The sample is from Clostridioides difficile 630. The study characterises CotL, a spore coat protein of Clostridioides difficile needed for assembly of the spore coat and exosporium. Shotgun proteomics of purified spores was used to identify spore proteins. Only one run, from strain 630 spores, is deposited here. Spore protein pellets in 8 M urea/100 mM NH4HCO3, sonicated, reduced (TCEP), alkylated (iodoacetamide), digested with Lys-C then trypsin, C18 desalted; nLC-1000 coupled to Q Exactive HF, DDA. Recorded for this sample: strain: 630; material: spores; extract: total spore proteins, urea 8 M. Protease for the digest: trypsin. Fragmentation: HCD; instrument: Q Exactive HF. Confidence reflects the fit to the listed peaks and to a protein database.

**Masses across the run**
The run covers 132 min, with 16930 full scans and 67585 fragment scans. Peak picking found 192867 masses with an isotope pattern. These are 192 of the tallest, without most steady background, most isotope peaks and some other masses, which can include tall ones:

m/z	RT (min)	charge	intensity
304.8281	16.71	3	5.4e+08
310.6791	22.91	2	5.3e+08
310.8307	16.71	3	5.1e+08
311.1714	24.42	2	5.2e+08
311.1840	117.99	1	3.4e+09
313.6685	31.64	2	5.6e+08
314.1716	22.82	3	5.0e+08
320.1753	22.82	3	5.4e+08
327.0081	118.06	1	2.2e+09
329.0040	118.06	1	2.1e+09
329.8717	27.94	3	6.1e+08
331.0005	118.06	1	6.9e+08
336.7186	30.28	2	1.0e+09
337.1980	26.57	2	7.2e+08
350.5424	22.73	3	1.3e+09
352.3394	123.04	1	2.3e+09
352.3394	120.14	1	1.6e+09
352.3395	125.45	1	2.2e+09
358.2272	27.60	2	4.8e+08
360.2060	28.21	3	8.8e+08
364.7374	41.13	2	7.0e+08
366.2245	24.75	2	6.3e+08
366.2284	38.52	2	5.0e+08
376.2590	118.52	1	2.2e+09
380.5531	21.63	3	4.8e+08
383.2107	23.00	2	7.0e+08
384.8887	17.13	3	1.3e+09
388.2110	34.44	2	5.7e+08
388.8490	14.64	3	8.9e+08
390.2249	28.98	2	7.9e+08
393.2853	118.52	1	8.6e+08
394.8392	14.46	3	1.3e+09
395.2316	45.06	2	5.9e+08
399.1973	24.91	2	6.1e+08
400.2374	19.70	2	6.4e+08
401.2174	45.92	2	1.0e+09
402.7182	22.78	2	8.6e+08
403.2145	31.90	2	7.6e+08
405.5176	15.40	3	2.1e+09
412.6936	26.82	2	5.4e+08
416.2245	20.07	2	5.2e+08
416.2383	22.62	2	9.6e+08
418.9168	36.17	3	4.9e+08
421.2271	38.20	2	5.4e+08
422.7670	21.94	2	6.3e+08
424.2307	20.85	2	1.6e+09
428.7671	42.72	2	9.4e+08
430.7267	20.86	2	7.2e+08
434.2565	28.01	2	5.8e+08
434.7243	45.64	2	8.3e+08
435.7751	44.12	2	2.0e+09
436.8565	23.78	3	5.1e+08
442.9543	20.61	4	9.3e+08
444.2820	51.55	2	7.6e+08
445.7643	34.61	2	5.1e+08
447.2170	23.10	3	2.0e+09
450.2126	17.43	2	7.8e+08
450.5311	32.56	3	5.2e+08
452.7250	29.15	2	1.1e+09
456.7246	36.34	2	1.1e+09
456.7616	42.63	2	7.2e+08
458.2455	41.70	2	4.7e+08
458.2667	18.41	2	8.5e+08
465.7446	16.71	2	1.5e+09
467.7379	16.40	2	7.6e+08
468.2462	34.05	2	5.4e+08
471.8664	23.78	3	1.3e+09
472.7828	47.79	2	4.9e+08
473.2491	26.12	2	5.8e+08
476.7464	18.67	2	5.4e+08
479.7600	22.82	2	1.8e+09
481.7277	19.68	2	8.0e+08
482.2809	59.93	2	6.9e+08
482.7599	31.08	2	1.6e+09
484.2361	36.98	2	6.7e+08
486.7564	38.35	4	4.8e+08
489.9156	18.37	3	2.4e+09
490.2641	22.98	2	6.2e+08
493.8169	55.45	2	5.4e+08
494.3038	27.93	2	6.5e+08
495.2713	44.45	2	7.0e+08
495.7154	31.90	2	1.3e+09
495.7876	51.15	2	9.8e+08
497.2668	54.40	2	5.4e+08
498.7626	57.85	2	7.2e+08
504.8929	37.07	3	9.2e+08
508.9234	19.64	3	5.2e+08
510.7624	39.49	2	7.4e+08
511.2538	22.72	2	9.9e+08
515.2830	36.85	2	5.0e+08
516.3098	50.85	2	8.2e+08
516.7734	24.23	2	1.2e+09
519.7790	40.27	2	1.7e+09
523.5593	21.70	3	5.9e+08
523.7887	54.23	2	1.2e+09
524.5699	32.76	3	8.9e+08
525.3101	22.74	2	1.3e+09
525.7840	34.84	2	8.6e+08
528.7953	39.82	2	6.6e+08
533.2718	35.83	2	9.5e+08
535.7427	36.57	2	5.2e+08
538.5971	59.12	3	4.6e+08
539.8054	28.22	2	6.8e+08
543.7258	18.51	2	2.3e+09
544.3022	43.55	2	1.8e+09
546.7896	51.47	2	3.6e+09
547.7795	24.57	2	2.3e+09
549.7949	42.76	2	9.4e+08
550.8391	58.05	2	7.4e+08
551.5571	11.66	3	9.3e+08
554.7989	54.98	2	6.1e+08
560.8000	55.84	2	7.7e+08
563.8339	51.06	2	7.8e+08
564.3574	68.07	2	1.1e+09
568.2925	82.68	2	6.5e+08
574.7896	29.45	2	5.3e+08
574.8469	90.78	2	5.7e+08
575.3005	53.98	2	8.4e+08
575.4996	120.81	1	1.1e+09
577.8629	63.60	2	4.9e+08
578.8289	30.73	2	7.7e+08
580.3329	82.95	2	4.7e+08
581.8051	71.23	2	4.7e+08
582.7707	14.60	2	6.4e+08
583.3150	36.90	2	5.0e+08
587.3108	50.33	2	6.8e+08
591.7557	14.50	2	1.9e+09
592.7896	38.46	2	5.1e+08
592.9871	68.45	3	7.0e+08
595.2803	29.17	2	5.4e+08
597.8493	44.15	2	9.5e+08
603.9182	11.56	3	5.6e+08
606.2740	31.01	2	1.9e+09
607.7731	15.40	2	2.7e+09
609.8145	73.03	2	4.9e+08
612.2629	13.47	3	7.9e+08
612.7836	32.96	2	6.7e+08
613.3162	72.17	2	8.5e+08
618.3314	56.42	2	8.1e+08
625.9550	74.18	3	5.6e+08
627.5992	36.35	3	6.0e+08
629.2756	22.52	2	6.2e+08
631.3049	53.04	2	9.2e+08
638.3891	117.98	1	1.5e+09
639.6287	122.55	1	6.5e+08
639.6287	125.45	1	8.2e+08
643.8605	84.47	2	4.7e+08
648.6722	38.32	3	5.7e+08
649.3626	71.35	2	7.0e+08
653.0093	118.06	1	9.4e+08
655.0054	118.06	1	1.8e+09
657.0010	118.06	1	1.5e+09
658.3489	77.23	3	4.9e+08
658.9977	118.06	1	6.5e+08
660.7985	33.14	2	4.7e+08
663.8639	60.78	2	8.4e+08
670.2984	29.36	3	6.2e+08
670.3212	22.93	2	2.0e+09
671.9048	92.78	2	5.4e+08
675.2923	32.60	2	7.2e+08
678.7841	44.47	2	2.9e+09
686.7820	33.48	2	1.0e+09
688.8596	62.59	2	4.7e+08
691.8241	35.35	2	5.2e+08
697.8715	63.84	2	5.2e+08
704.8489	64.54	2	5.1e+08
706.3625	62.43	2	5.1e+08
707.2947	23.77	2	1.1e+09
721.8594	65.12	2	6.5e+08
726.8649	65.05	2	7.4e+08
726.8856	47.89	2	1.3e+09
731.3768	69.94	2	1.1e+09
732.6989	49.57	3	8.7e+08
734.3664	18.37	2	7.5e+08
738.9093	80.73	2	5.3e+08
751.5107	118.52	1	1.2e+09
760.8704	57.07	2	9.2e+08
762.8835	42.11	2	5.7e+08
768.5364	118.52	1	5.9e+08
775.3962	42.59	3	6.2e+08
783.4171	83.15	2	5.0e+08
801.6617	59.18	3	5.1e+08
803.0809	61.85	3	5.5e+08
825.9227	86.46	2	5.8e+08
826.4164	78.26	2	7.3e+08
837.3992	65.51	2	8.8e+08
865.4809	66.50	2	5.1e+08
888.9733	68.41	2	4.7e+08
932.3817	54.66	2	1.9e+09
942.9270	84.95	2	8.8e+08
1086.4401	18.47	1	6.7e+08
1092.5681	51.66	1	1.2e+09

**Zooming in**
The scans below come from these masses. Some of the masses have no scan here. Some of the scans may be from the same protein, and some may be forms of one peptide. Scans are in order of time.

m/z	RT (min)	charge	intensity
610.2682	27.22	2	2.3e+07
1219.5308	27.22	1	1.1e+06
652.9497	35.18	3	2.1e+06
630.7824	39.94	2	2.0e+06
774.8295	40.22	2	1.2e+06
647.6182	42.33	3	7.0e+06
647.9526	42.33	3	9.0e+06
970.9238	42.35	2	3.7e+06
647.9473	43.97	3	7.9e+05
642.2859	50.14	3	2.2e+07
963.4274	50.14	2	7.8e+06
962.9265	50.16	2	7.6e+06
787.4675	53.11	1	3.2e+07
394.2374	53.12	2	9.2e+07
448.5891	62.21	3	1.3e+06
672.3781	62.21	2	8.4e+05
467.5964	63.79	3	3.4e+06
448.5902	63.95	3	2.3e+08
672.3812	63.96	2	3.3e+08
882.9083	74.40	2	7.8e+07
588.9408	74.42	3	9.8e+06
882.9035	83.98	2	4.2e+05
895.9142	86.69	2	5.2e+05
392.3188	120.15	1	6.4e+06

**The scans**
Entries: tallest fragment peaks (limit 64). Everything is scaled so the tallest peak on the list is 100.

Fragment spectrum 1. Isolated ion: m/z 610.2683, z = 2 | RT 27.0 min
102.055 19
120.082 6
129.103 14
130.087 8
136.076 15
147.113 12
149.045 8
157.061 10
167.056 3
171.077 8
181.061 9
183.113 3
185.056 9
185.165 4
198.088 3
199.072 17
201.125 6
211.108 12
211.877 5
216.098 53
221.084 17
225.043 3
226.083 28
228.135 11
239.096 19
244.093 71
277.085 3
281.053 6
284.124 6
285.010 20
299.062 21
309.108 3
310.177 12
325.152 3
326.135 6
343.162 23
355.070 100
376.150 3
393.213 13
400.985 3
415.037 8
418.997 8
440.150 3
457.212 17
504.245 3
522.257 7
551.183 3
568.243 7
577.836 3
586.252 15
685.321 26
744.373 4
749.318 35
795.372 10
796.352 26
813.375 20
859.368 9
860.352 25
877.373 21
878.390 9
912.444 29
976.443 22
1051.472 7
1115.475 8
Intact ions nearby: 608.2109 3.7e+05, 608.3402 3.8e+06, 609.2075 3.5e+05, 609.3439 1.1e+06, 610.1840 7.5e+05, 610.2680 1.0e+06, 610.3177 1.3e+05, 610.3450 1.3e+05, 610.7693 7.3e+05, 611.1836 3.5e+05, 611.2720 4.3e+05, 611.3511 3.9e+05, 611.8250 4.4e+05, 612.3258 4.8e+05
First choice: NEVQYEM(ox)YK - 99%
Explained peaks: Imm-E at 102.055 | y1-H2O at 129.103 | y1-NH3 at 130.087 | Imm-Y at 136.076 | y1 at 147.113 | a2 at 216.098 | b2-H2O at 226.083 | int. VQ at 228.135 | b2 at 244.093 | int. EM(ox) at 277.085 | y2 at 310.177 | b3-H2O at 325.152 | b3-NH3 at 326.135 | b3 at 343.162 | y3-CH4SO at 393.213 | int. YEM(ox) at 440.150 | y3 at 457.212 | y4-CH4SO at 522.257 | y4-H2O at 568.243 | y4 at 586.252 | y5-CH4SO at 685.321 | y5 at 749.318 | y6-CH4SO at 813.375 | y6-H2O at 859.368 | y6-NH3 at 860.352 | y6 at 877.373 | y7-CH4SO at 912.444 | y7 at 976.443

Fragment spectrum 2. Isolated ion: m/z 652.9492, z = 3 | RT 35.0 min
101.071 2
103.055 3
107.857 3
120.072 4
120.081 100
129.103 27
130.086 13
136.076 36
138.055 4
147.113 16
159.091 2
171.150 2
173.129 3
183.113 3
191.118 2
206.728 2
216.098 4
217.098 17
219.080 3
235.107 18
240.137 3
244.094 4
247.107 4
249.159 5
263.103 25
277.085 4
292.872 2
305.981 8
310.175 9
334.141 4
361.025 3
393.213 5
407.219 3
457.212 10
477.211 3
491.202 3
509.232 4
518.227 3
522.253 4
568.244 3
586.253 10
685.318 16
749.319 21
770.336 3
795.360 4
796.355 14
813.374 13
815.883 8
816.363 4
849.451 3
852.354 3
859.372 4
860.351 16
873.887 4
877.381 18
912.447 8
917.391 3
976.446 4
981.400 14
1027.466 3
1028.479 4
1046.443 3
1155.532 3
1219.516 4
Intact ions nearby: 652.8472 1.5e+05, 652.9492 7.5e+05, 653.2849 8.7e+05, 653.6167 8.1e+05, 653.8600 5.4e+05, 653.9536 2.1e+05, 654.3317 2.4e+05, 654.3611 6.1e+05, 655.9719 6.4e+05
Against scan 1, this peptide measures about 737.30 Da heavier. Recurring here: scan 1's y1, y2, y3, y4, y5, y6 and y7. Shifted by that mass: scan 1's b2 to 981.400 (b8 here).
First choice: FDAM(ox)EKNEVQYEM(ox)YK - 99%
Explained peaks: Imm-Q at 101.071 | Imm-F at 120.081 | y1-H2O at 129.103 | y1-NH3 at 130.086 | Imm-Y at 136.076 | y1 at 147.113 | int. NE-CO at 216.098 | int. AM(ox) at 219.080 | a2 at 235.107 | int. NE at 244.094 | b2 at 263.103 | int. M(ox)E at 277.085 | y2 at 310.175 | b3 at 334.141 | y3-CH4SO at 393.213 | y3 at 457.212 | b8++ at 491.202 | y4-CH4SO at 522.253 | y4-H2O at 568.244 | y4 at 586.253 | y5-CH4SO at 685.318 | y5 at 749.319 | y6-CH4SO at 813.374 | b7 at 852.354 | y6-H2O at 859.372 | y6-NH3 at 860.351 | y6 at 877.381 | y7-CH4SO at 912.447 | y7 at 976.446 | b8 at 981.400 | y9-CH4SO at 1155.532

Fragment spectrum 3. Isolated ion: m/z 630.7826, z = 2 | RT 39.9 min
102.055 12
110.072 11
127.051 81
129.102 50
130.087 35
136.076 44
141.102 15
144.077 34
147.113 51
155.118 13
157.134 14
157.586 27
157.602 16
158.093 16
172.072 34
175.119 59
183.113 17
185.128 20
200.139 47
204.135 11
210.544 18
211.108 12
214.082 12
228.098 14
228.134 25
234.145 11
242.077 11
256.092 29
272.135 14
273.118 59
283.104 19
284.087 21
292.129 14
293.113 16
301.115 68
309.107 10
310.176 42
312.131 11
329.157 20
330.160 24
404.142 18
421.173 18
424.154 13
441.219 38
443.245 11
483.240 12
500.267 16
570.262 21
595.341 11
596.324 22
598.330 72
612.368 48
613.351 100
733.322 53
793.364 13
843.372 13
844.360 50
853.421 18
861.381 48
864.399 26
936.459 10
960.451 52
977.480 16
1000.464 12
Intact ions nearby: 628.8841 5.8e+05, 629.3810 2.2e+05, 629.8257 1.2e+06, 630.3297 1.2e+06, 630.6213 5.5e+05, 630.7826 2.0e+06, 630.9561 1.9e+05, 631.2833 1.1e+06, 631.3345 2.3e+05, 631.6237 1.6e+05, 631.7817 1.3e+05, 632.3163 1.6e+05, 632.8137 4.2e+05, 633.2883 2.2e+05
First choice: (cam)-NEVQYEMYK - 75%; alternatively NE(cam)VQYEMYK - 10%
The doubt is over which residue is modified.
Explained peaks, taking the likeliest candidate: Imm-E at 102.055 | y1-H2O at 129.102 | y1-NH3 at 130.087 | Imm-Y at 136.076 | a1 at 144.077 | y1 at 147.113 | b1 at 172.072 | a2 at 273.118 | b2-H2O at 283.104 | b2-NH3 at 284.087 | b2 at 301.115 | y2 at 310.176 | int. QYE at 421.173 | int. YEM at 424.154 | y3 at 441.219 | y4 at 570.262 | y5 at 733.322 | y6-H2O at 843.372 | y6-NH3 at 844.360 | y6 at 861.381 | y7 at 960.451

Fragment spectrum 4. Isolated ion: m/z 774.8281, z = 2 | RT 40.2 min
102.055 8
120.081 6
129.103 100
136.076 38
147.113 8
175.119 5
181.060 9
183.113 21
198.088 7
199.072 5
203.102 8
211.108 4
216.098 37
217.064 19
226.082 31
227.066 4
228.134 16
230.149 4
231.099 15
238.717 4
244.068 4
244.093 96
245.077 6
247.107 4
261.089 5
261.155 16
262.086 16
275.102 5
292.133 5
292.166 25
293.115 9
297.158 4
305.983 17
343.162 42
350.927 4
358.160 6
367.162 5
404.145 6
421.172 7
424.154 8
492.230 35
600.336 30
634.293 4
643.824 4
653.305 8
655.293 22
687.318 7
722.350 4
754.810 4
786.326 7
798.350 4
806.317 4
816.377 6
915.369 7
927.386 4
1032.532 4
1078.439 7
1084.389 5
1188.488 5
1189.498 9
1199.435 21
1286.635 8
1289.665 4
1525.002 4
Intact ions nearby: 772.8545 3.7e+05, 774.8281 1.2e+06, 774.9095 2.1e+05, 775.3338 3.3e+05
Relative to scan 1, this peptide measures about 329.12 Da heavier. Shared peaks include that scan's b2 and b3. Shifted by that mass: that scan's y3 to 786.326 (y6 here), y4 to 915.369 (y7 here), y5 to 1078.439 (y8 here).
First choice: NEVQYEMYKTED - 99%
Explained peaks: Imm-E at 102.055 | Imm-Y at 136.076 | a2 at 216.098 | b2-H2O at 226.082 | b2-NH3 at 227.066 | b2 at 244.093 | y2-H2O at 245.077 | b3 at 343.162 | int. QYE at 421.172 | int. YEM at 424.154 | y4 at 492.230 | y5 at 655.293 | y6 at 786.326 | y7 at 915.369 | y8 at 1078.439 | y9-H2O at 1188.488

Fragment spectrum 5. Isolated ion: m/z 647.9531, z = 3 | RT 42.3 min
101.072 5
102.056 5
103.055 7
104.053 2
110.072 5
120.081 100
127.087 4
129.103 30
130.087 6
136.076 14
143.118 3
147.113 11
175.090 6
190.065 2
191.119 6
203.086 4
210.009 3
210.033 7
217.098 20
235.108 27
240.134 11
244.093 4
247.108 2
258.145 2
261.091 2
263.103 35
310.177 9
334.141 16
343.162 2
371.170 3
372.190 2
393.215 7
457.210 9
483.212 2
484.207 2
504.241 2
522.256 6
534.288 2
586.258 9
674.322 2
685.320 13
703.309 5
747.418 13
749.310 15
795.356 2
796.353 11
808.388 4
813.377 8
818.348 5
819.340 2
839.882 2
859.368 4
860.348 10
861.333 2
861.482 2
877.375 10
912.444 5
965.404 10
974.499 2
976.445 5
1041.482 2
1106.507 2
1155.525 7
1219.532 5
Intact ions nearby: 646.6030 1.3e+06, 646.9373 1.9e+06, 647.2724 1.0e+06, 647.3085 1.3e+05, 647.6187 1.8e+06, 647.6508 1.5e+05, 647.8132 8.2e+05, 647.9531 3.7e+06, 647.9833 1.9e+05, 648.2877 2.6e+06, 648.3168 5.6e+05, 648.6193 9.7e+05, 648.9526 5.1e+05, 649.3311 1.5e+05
First choice: FDAMEKNEVQYEM(ox)YK selected as M+1 - 99%
Explained peaks: Imm-Q at 101.072 | Imm-E at 102.056 | Imm-M at 104.053 | Imm-F at 120.081 | y1-H2O at 129.103 | y1-NH3 at 130.087 | Imm-Y at 136.076 | y1 at 147.113 | int. AM-CO at 175.090 | int. AM at 203.086 | a2 at 235.108 | int. EK-H2O at 240.134 | int. NE at 244.093 | int. EK at 258.145 | int. ME at 261.091 | b2 at 263.103 | y2 at 310.177 | b3 at 334.141 | int. NEV at 343.162 | int. EKN at 372.190 | y3-CH4SO at 393.215 | y3 at 457.210 | b8++ at 483.212 | y4-CH4SO at 522.256 | y4 at 586.258 | y10++ at 674.322 | y5-CH4SO at 685.320 | y5 at 749.310 | y12-H2O++ at 795.356 | y6-CH4SO at 813.377 | b7-H2O at 818.348 | b7-NH3 at 819.340 | y13++ at 839.882 | y6-H2O at 859.368 | y6-NH3 at 860.348 | y6 at 877.375 | y7-CH4SO at 912.444 | b8 at 965.404 | y7 at 976.445 | y9-CH4SO at 1155.525 | y9 at 1219.532

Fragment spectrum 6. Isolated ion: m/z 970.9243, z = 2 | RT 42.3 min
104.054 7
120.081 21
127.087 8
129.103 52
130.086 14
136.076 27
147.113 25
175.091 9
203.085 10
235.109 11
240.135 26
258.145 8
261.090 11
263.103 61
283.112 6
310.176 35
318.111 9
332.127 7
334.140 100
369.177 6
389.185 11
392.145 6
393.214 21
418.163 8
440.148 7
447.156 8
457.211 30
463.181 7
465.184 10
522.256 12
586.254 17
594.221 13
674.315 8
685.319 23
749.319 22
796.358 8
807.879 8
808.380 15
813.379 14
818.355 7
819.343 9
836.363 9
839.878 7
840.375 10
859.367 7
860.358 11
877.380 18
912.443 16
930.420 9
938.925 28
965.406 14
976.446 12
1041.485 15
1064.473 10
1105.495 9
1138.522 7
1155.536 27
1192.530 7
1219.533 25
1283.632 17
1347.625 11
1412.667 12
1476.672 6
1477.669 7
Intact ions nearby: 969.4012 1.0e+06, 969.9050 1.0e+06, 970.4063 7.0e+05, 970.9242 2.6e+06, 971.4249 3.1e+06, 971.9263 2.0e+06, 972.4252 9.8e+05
Compared with scan 2, this peptide measures about 15.99 Da lighter. The peaks in common include that scan's b3, y1, y2, y3, y4, y5, y6 and y7. Shifted by that mass: scan 2's b7 to 836.363, b8 to 965.406.
First choice: FDAMEKNEVQYEM(ox)YK - 99%
Explained peaks: Imm-M at 104.054 | Imm-F at 120.081 | y1-H2O at 129.103 | y1-NH3 at 130.086 | Imm-Y at 136.076 | y1 at 147.113 | int. AM-CO at 175.091 | int. AM at 203.085 | a2 at 235.109 | int. EK-H2O at 240.135 | int. EK at 258.145 | int. ME at 261.090 | b2 at 263.103 | y2 at 310.176 | int. DAM at 318.111 | int. AME at 332.127 | b3 at 334.140 | int. MEK at 389.185 | y3-CH4SO at 393.214 | int. YEM(ox) at 440.148 | int. DAME at 447.156 | y3 at 457.211 | b4 at 465.184 | y4-CH4SO at 522.256 | y4 at 586.254 | b5 at 594.221 | y10++ at 674.315 | y5-CH4SO at 685.319 | y5 at 749.319 | y13-CH4SO++ at 807.879 | y13-CH4SO++ M+1 at 808.380 | y6-CH4SO at 813.379 | b7-H2O at 818.355 | b7-NH3 at 819.343 | b7 at 836.363 | y13++ at 839.878 | y13++ M+1 at 840.375 | y6-H2O at 859.367 | y6-NH3 at 860.358 | y6 at 877.380 | y7-CH4SO at 912.443 | prec-CH4SO++ at 938.925 | b8 at 965.406 | y7 at 976.446 | y8-CH4SO at 1041.485 | b9 at 1064.473 | y8 at 1105.495 | y9-CH4SO at 1155.536 | b10 at 1192.530 | y9 at 1219.533 | y10-CH4SO at 1283.632 | y10 at 1347.625 | y11-CH4SO at 1412.667 | y11 at 1476.672 | y11 M+1 at 1477.669

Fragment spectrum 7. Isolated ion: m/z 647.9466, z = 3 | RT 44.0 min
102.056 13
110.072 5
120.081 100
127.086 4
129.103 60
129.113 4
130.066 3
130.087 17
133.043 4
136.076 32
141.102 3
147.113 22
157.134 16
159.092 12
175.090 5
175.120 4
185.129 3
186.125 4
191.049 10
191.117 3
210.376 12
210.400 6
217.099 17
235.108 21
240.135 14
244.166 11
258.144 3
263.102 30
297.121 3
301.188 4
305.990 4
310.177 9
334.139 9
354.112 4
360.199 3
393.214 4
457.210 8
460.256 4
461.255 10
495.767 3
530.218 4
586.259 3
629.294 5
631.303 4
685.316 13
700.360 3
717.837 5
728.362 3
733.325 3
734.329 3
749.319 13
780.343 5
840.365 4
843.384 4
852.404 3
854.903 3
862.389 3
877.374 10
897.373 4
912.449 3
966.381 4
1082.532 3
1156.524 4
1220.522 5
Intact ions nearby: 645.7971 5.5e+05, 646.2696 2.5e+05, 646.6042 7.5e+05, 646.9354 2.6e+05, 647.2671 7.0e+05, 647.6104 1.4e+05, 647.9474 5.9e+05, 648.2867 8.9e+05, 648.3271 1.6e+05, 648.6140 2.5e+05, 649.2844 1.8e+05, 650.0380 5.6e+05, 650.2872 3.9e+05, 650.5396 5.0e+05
Compared with scan 6, the neutral mass is about 0.98 Da heavier. The peaks in common include scan 6's b2, b3, y1, y2, y3, y4, y5 and y6. Moved by the same mass, divided by the ion's charge: scan 6's b8 to 966.381, y9 to 1220.522, y13++ to 840.365.
First choice: FDAMEKN(deam)EVQYEM(ox)YK - 95%
Explained peaks: Imm-E at 102.056 | Imm-F at 120.081 | y1-H2O at 129.103 | y1-NH3 at 130.087 | Imm-Y at 136.076 | y1 at 147.113 | a2 at 235.108 | int. EK-H2O at 240.135 | int. EK at 258.144 | b2 at 263.102 | y2 at 310.177 | b3 at 334.139 | y3-CH4SO at 393.214 | y3 at 457.210 | y4 at 586.259 | y5-CH4SO at 685.316 | y5 at 749.319 | y13++ at 840.365 | y6 at 877.374 | y7-CH4SO at 912.449 | b8 at 966.381 | y9 at 1220.522

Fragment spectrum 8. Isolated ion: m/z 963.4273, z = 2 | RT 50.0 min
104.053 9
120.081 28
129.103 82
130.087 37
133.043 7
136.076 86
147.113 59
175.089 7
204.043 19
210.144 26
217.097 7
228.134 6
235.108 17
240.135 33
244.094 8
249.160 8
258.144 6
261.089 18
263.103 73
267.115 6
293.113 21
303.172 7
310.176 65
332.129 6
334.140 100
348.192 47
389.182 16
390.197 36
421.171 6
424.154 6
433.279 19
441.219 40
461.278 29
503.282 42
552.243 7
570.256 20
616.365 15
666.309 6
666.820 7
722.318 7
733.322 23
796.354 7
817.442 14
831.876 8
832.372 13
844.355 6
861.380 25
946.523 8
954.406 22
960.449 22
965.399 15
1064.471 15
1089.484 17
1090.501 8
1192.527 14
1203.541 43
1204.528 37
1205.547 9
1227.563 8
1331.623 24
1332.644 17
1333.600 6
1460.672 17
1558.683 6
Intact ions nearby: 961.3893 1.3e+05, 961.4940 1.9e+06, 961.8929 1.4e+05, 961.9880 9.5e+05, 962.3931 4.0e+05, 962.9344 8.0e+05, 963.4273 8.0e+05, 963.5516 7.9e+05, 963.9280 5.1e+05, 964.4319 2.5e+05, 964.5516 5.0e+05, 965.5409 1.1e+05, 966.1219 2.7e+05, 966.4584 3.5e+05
First choice: FDAMEKNEVQYEMYK selected as M+1 - 99%
Explained peaks: Imm-M at 104.053 | Imm-F at 120.081 | y1-H2O at 129.103 | y1-NH3 at 130.087 | Imm-Y at 136.076 | y1 at 147.113 | int. VQ at 228.134 | a2 at 235.108 | int. EK-H2O at 240.135 | int. NE at 244.094 | int. EK at 258.144 | int. ME at 261.089 | b2 at 263.103 | int. YE at 293.113 | y2 at 310.176 | int. AME at 332.129 | b3 at 334.140 | int. MEK at 389.182 | int. QYE at 421.171 | int. YEM at 424.154 | y3 at 441.219 | y4-H2O at 552.243 | y4 at 570.256 | y10++ at 666.309 | b6 at 722.318 | y5 at 733.322 | y12++ at 796.354 | y13++ at 831.876 | y13++ M+1 at 832.372 | y6-NH3 at 844.355 | y6 at 861.380 | prec-NH3++ at 954.406 | y7 at 960.449 | b8 at 965.399 | b9 at 1064.471 | y8 at 1089.484 | b10 at 1192.527 | y9 at 1203.541 | y10 at 1331.623 | y11 at 1460.672

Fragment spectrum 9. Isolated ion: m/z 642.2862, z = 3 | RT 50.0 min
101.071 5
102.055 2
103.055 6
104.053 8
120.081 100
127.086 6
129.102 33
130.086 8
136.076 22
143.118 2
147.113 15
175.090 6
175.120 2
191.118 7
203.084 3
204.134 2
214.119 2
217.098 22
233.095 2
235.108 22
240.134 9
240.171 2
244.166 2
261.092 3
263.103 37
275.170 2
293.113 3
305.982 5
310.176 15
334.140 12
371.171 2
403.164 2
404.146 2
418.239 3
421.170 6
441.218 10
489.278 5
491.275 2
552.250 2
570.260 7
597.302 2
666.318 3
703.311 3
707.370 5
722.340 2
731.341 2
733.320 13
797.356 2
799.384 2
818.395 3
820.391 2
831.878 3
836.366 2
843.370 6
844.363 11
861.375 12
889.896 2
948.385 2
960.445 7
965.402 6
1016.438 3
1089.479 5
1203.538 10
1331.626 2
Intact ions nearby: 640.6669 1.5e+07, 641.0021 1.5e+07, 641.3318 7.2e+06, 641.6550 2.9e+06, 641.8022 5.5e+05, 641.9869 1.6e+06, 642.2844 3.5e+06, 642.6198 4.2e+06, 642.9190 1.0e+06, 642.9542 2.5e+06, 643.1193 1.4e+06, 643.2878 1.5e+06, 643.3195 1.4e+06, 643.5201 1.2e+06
Relative to scan 6, the neutral mass is about 16.00 Da lighter. Shared peaks include that scan's b2, b3, b7, b8, y1 and y2. Moved by the same mass: scan 6's y3 to 441.218, y4 to 570.260, y5 to 733.320, y6 to 861.375, y7 to 960.445.
First choice: FDAMEKNEVQYEMYK - 99%
Explained peaks: Imm-Q at 101.071 | Imm-E at 102.055 | Imm-M at 104.053 | Imm-F at 120.081 | y1-H2O at 129.102 | y1-NH3 at 130.086 | Imm-Y at 136.076 | y1 at 147.113 | int. AM-CO at 175.090 | int. AM at 203.084 | int. ME-CO at 233.095 | a2 at 235.108 | int. ME at 261.092 | b2 at 263.103 | int. YE at 293.113 | y2 at 310.176 | b3 at 334.140 | int. QYE-H2O at 403.164 | int. QYE at 421.170 | y3 at 441.218 | y4-H2O at 552.250 | y4 at 570.260 | y10++ at 666.318 | y5 at 733.320 | y13++ at 831.878 | b7 at 836.366 | y6-H2O at 843.370 | y6-NH3 at 844.363 | y6 at 861.375 | b8-NH3 at 948.385 | y7 at 960.445 | b8 at 965.402 | y8 at 1089.479 | y9 at 1203.538 | y10 at 1331.626

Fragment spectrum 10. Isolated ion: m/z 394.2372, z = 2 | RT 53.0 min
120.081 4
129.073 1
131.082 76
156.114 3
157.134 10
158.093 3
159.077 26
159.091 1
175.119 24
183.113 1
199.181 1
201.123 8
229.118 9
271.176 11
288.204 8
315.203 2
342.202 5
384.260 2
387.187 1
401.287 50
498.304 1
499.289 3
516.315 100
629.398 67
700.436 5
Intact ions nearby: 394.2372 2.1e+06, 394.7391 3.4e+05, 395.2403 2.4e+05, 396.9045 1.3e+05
First choice: SAIDILR - 99%
Explained peaks: a2 at 131.082 | y1-NH3 at 158.093 | b2 at 159.077 | y1 at 175.119 | int. ID-CO at 201.123 | int. ID at 229.118 | y2-NH3 at 271.176 | y2 at 288.204 | y5++ at 315.203 | int. IDI at 342.202 | y3-NH3 at 384.260 | b4 at 387.187 | y3 at 401.287 | y4-H2O at 498.304 | y4-NH3 at 499.289 | y4 at 516.315 | y5 at 629.398 | y6 at 700.436

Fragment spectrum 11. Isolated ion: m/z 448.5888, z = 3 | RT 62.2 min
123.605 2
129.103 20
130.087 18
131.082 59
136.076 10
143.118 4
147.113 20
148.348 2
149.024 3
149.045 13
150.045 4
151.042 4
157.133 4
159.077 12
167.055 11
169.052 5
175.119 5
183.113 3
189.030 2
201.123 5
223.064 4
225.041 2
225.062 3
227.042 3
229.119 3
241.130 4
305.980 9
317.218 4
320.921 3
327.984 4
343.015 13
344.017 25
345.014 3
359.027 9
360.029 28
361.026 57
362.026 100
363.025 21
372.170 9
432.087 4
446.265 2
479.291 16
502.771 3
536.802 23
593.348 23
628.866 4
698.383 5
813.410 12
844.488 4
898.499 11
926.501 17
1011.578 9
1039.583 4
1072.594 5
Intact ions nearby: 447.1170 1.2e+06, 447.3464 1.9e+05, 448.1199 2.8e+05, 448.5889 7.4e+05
Relative to scan 10, this peptide measures about 556.28 Da heavier. Shared peaks include scan 10's b2. Moved by the same mass, divided by the ion's charge: that scan's y2 to 844.488 (y7 here), y4 to 1072.594 (y9 here), y5++ to 593.348 (y10++ here).
First choice: SAIDILREEGIK - 99%
Explained peaks: y1-H2O at 129.103 | y1-NH3 at 130.087 | a2 at 131.082 | y1 at 147.113 | b2 at 159.077 | y3 at 317.218 | y4 at 446.265 | y8++ at 479.291 | y9++ at 536.802 | y10++ at 593.348 | y11++ at 628.866 | y7 at 844.488 | b8 at 898.499 | y9 at 1072.594

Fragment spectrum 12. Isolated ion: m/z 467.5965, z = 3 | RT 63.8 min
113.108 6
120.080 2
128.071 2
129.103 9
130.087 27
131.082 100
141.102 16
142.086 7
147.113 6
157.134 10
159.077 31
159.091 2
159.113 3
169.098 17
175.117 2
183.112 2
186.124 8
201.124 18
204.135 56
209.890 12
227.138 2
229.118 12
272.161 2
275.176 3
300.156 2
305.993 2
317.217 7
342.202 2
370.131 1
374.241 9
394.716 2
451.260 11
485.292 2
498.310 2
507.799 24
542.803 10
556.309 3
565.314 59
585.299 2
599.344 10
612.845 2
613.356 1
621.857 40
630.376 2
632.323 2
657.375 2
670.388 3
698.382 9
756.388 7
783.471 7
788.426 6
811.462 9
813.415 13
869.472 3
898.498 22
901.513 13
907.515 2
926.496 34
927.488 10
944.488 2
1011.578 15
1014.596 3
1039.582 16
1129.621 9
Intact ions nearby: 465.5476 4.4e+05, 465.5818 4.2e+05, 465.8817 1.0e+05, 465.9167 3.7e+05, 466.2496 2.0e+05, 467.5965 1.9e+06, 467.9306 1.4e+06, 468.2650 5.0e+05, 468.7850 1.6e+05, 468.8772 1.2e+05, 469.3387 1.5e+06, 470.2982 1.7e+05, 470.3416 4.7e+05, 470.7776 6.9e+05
First choice: SAIDILREE(cam)GIK - 30%; alternatively SAIDILRE(cam)EGIK - 25%; alternatively SAIDILREEGIK(cam) - 10%
The doubt is over which residue is modified.
Explained peaks, taking the likeliest candidate: y1-H2O at 129.103 | y1-NH3 at 130.087 | a2 at 131.082 | y1 at 147.113 | b2 at 159.077 | y3++ at 159.113 | int. ID-CO at 201.124 | int. ID at 229.118 | b3 at 272.161 | int. AID at 300.156 | y3 at 317.217 | int. IDI at 342.202 | y6++ at 394.716 | y7++ at 451.260 | y8++ at 507.799 | y9-H2O++ at 556.309 | y9++ at 565.314 | int. LREE(cam) at 585.299 | y10-H2O++ at 612.845 | b6 at 613.356 | y10++ at 621.857 | y5 at 632.323 | y11++ at 657.375 | y6 at 788.426 | b8 at 898.498 | y7 at 901.513 | y8 at 1014.596 | y9 at 1129.621

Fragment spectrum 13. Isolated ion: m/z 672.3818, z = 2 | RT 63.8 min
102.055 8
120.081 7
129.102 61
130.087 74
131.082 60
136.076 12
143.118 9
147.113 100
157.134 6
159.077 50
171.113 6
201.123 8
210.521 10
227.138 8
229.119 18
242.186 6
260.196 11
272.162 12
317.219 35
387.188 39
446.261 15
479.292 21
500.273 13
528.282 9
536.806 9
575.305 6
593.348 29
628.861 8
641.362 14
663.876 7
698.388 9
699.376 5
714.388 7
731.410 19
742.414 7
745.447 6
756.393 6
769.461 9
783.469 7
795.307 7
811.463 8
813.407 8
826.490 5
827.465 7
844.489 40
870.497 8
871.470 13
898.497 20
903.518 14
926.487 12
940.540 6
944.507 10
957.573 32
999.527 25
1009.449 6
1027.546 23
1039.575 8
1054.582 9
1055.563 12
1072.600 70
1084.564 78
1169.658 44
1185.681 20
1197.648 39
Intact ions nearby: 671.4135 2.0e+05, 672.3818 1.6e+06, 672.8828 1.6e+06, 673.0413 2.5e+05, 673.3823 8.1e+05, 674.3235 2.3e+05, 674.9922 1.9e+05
Same neutral mass as scan 11, in a different charge state, but 2 min later. Shared peaks include scan 11's y3, y4, y7, y8++, y9, y9++, y10++ and y11++.
First choice: SAIDILREEGIK - 99%
Explained peaks: Imm-E at 102.055 | y1-H2O at 129.102 | y1-NH3 at 130.087 | a2 at 131.082 | int. GI-CO at 143.118 | y1 at 147.113 | b2 at 159.077 | int. GI at 171.113 | int. ID-CO at 201.123 | int. ID at 229.119 | y2-H2O at 242.186 | y2 at 260.196 | b3 at 272.162 | y3 at 317.219 | b4 at 387.188 | y4 at 446.261 | y8++ at 479.292 | b5 at 500.273 | int. LREE at 528.282 | y9++ at 536.806 | y5 at 575.305 | y10++ at 593.348 | y11++ at 628.861 | y6 at 731.410 | b7 at 769.461 | y7-NH3 at 827.465 | y7 at 844.489 | b8 at 898.497 | y8-NH3 at 940.540 | y8 at 957.573 | b9 at 1027.546 | y9-H2O at 1054.582 | y9 at 1072.600 | b10 at 1084.564 | a11 at 1169.658 | y10 at 1185.681 | b11 at 1197.648

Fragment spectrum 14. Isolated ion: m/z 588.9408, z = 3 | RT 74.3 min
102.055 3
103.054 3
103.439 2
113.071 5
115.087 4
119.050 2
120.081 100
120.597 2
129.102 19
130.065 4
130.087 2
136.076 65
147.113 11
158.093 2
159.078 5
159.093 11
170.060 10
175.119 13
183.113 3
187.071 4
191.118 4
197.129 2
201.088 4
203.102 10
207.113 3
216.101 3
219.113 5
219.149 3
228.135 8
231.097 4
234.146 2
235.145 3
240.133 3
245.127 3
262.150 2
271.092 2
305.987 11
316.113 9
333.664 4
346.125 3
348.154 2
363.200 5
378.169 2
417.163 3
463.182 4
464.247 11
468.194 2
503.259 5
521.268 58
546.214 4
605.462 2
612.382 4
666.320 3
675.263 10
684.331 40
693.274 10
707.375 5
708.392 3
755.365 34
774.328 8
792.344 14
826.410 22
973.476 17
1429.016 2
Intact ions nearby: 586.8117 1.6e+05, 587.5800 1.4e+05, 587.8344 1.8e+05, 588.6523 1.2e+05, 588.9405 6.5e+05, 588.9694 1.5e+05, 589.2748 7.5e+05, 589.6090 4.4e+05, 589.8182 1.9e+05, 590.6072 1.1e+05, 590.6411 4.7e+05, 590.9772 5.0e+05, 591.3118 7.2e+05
First choice: TEDAEFVFAAYGTTSR - 99%
Explained peaks: Imm-E at 102.055 | Imm-F at 120.081 | Imm-Y at 136.076 | y1-NH3 at 158.093 | int. GT at 159.078 | y1 at 175.119 | int. DA at 187.071 | int. FA-CO at 191.118 | int. AE at 201.088 | a2 at 203.102 | int. FA at 219.113 | b2 at 231.097 | y2-NH3 at 245.127 | y2 at 262.150 | int. EDA at 316.113 | y6-H2O++ at 333.664 | b3 at 346.125 | int. AEF at 348.154 | y3 at 363.200 | b4 at 417.163 | int. DAEF at 463.182 | y4 at 464.247 | y5-H2O at 503.259 | y5 at 521.268 | y6-H2O at 666.320 | b6-H2O at 675.263 | y6 at 684.331 | b6 at 693.274 | y7 at 755.365 | b7-H2O at 774.328 | b7 at 792.344 | y8 at 826.410 | y9 at 973.476

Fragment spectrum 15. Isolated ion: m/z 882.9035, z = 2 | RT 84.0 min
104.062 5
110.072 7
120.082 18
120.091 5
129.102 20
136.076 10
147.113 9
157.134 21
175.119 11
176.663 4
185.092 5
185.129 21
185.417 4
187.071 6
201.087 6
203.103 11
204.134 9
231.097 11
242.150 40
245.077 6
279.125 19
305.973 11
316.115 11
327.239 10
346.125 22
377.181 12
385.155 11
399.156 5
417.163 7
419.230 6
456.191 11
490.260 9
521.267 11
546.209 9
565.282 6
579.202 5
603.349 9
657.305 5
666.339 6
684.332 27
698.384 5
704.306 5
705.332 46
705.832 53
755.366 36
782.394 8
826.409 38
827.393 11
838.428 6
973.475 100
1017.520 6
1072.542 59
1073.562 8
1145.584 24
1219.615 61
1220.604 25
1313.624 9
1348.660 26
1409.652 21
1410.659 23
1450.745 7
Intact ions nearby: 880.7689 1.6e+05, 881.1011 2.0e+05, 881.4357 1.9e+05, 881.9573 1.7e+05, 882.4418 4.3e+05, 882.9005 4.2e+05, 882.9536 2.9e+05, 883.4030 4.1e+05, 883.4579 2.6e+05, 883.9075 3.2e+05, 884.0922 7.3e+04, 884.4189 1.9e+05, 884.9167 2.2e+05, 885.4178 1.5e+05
The same neutral mass as scan 14, in a different charge state, but 10 min later. The peaks in common include that scan's b3, b4, y1, y5, y6, y7, y8 and y9.
First choice: TEDAEFVFAAYGTTSR - 99%
Explained peaks: Imm-F at 120.082 | Imm-Y at 136.076 | y1 at 175.119 | int. DA at 187.071 | int. AE at 201.087 | a2 at 203.103 | b2 at 231.097 | int. ED at 245.077 | int. EDA at 316.115 | b3 at 346.125 | b4-H2O at 399.156 | b4 at 417.163 | y5 at 521.267 | b5 at 546.209 | y6 at 684.332 | y7 at 755.366 | y8 at 826.409 | y9 at 973.475 | y10 at 1072.542 | y11 at 1219.615 | y12 at 1348.660

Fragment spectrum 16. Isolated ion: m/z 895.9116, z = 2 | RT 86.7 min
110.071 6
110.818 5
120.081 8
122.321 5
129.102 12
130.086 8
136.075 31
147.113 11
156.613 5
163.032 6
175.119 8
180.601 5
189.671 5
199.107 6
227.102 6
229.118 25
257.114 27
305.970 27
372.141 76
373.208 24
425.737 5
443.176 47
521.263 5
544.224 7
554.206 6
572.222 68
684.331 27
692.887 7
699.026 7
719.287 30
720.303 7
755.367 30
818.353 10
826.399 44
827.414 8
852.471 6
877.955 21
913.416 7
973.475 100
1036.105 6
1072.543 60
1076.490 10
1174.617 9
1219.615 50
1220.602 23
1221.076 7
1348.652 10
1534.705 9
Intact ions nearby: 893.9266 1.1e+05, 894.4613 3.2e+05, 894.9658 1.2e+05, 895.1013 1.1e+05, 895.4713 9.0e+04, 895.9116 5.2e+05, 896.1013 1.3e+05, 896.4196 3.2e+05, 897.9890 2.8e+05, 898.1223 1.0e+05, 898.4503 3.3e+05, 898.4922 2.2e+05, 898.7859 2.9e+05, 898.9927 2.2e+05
Relative to scan 14, the neutral mass is about 26.01 Da heavier. Shared peaks include that scan's y1, y5, y6, y7, y8 and y9. Shifted by that mass: that scan's b3 to 372.141, b4 to 443.176, b6 to 719.287, b7 to 818.353.
First choice: (+26)-TEDAEFVFAAYGTTSR - 90%
Explained peaks: Imm-F at 120.081 | Imm-Y at 136.075 | y1 at 175.119 | a2 at 229.118 | b2 at 257.114 | b3 at 372.141 | b4 at 443.176 | y5 at 521.263 | a5 at 544.224 | b5-H2O at 554.206 | b5 at 572.222 | y6 at 684.331 | b6 at 719.287 | y7 at 755.367 | b7 at 818.353 | y8 at 826.399 | y9 at 973.475 | y10 at 1072.543 | y11 at 1219.615 | y12 at 1348.652 | y14 at 1534.705

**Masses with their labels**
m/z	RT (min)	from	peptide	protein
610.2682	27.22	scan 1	NEVQYEM(ox)YK	Ferredoxin/flavodoxin oxidoreductase,alpha subunit (Q18CK8)
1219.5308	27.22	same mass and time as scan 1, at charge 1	NEVQYEM(ox)YK	Ferredoxin/flavodoxin oxidoreductase,alpha subunit (Q18CK8)
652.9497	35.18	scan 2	FDAM(ox)EKNEVQYEM(ox)YK	Ferredoxin/flavodoxin oxidoreductase,alpha subunit (Q18CK8)
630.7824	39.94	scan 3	(cam)-NEVQYEMYK (site uncertain)	Ferredoxin/flavodoxin oxidoreductase,alpha subunit (Q18CK8)
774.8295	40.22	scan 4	NEVQYEMYKTED	Ferredoxin/flavodoxin oxidoreductase,alpha subunit (Q18CK8)
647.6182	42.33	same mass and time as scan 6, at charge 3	FDAMEKNEVQYEM(ox)YK	Ferredoxin/flavodoxin oxidoreductase,alpha subunit (Q18CK8)
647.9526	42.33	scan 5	FDAMEKNEVQYEM(ox)YK selected as M+1	Ferredoxin/flavodoxin oxidoreductase,alpha subunit (Q18CK8)
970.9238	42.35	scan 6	FDAMEKNEVQYEM(ox)YK	Ferredoxin/flavodoxin oxidoreductase,alpha subunit (Q18CK8)
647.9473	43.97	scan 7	FDAMEKN(deam)EVQYEM(ox)YK	Ferredoxin/flavodoxin oxidoreductase,alpha subunit (Q18CK8)
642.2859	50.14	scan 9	FDAMEKNEVQYEMYK	Ferredoxin/flavodoxin oxidoreductase,alpha subunit (Q18CK8)
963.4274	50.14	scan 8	FDAMEKNEVQYEMYK selected as M+1	Ferredoxin/flavodoxin oxidoreductase,alpha subunit (Q18CK8)
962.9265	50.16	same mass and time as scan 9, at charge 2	FDAMEKNEVQYEMYK	Ferredoxin/flavodoxin oxidoreductase,alpha subunit (Q18CK8)
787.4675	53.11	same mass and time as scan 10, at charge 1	SAIDILR	Ferredoxin/flavodoxin oxidoreductase,alpha subunit (Q18CK8)
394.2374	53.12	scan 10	SAIDILR	Ferredoxin/flavodoxin oxidoreductase,alpha subunit (Q18CK8)
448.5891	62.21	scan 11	SAIDILREEGIK	Ferredoxin/flavodoxin oxidoreductase,alpha subunit (Q18CK8)
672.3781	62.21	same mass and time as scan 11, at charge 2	SAIDILREEGIK	Ferredoxin/flavodoxin oxidoreductase,alpha subunit (Q18CK8)
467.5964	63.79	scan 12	SAIDILREE(cam)GIK (only a guess)	Ferredoxin/flavodoxin oxidoreductase,alpha subunit (Q18CK8), if the peptide is right
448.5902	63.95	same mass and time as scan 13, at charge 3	SAIDILREEGIK	Ferredoxin/flavodoxin oxidoreductase,alpha subunit (Q18CK8)
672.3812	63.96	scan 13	SAIDILREEGIK	Ferredoxin/flavodoxin oxidoreductase,alpha subunit (Q18CK8)
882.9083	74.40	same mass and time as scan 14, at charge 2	TEDAEFVFAAYGTTSR	Ferredoxin/flavodoxin oxidoreductase,alpha subunit (Q18CK8)
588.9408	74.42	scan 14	TEDAEFVFAAYGTTSR	Ferredoxin/flavodoxin oxidoreductase,alpha subunit (Q18CK8)
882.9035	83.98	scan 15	TEDAEFVFAAYGTTSR	Ferredoxin/flavodoxin oxidoreductase,alpha subunit (Q18CK8)
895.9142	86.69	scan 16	(+26)-TEDAEFVFAAYGTTSR	Ferredoxin/flavodoxin oxidoreductase,alpha subunit (Q18CK8)
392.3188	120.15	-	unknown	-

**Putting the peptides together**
- Scans 1, 2, 3, 4, 5, 6, 7, 8, 9, 10, 11, 13, 14, 15 and 16: 6 peptides of Ferredoxin/flavodoxin oxidoreductase,alpha subunit (CD630_01160, Q18CK8). These scans cover residues 230-260 and 264-275 of its 359 residues. Scan 12 may belong here too.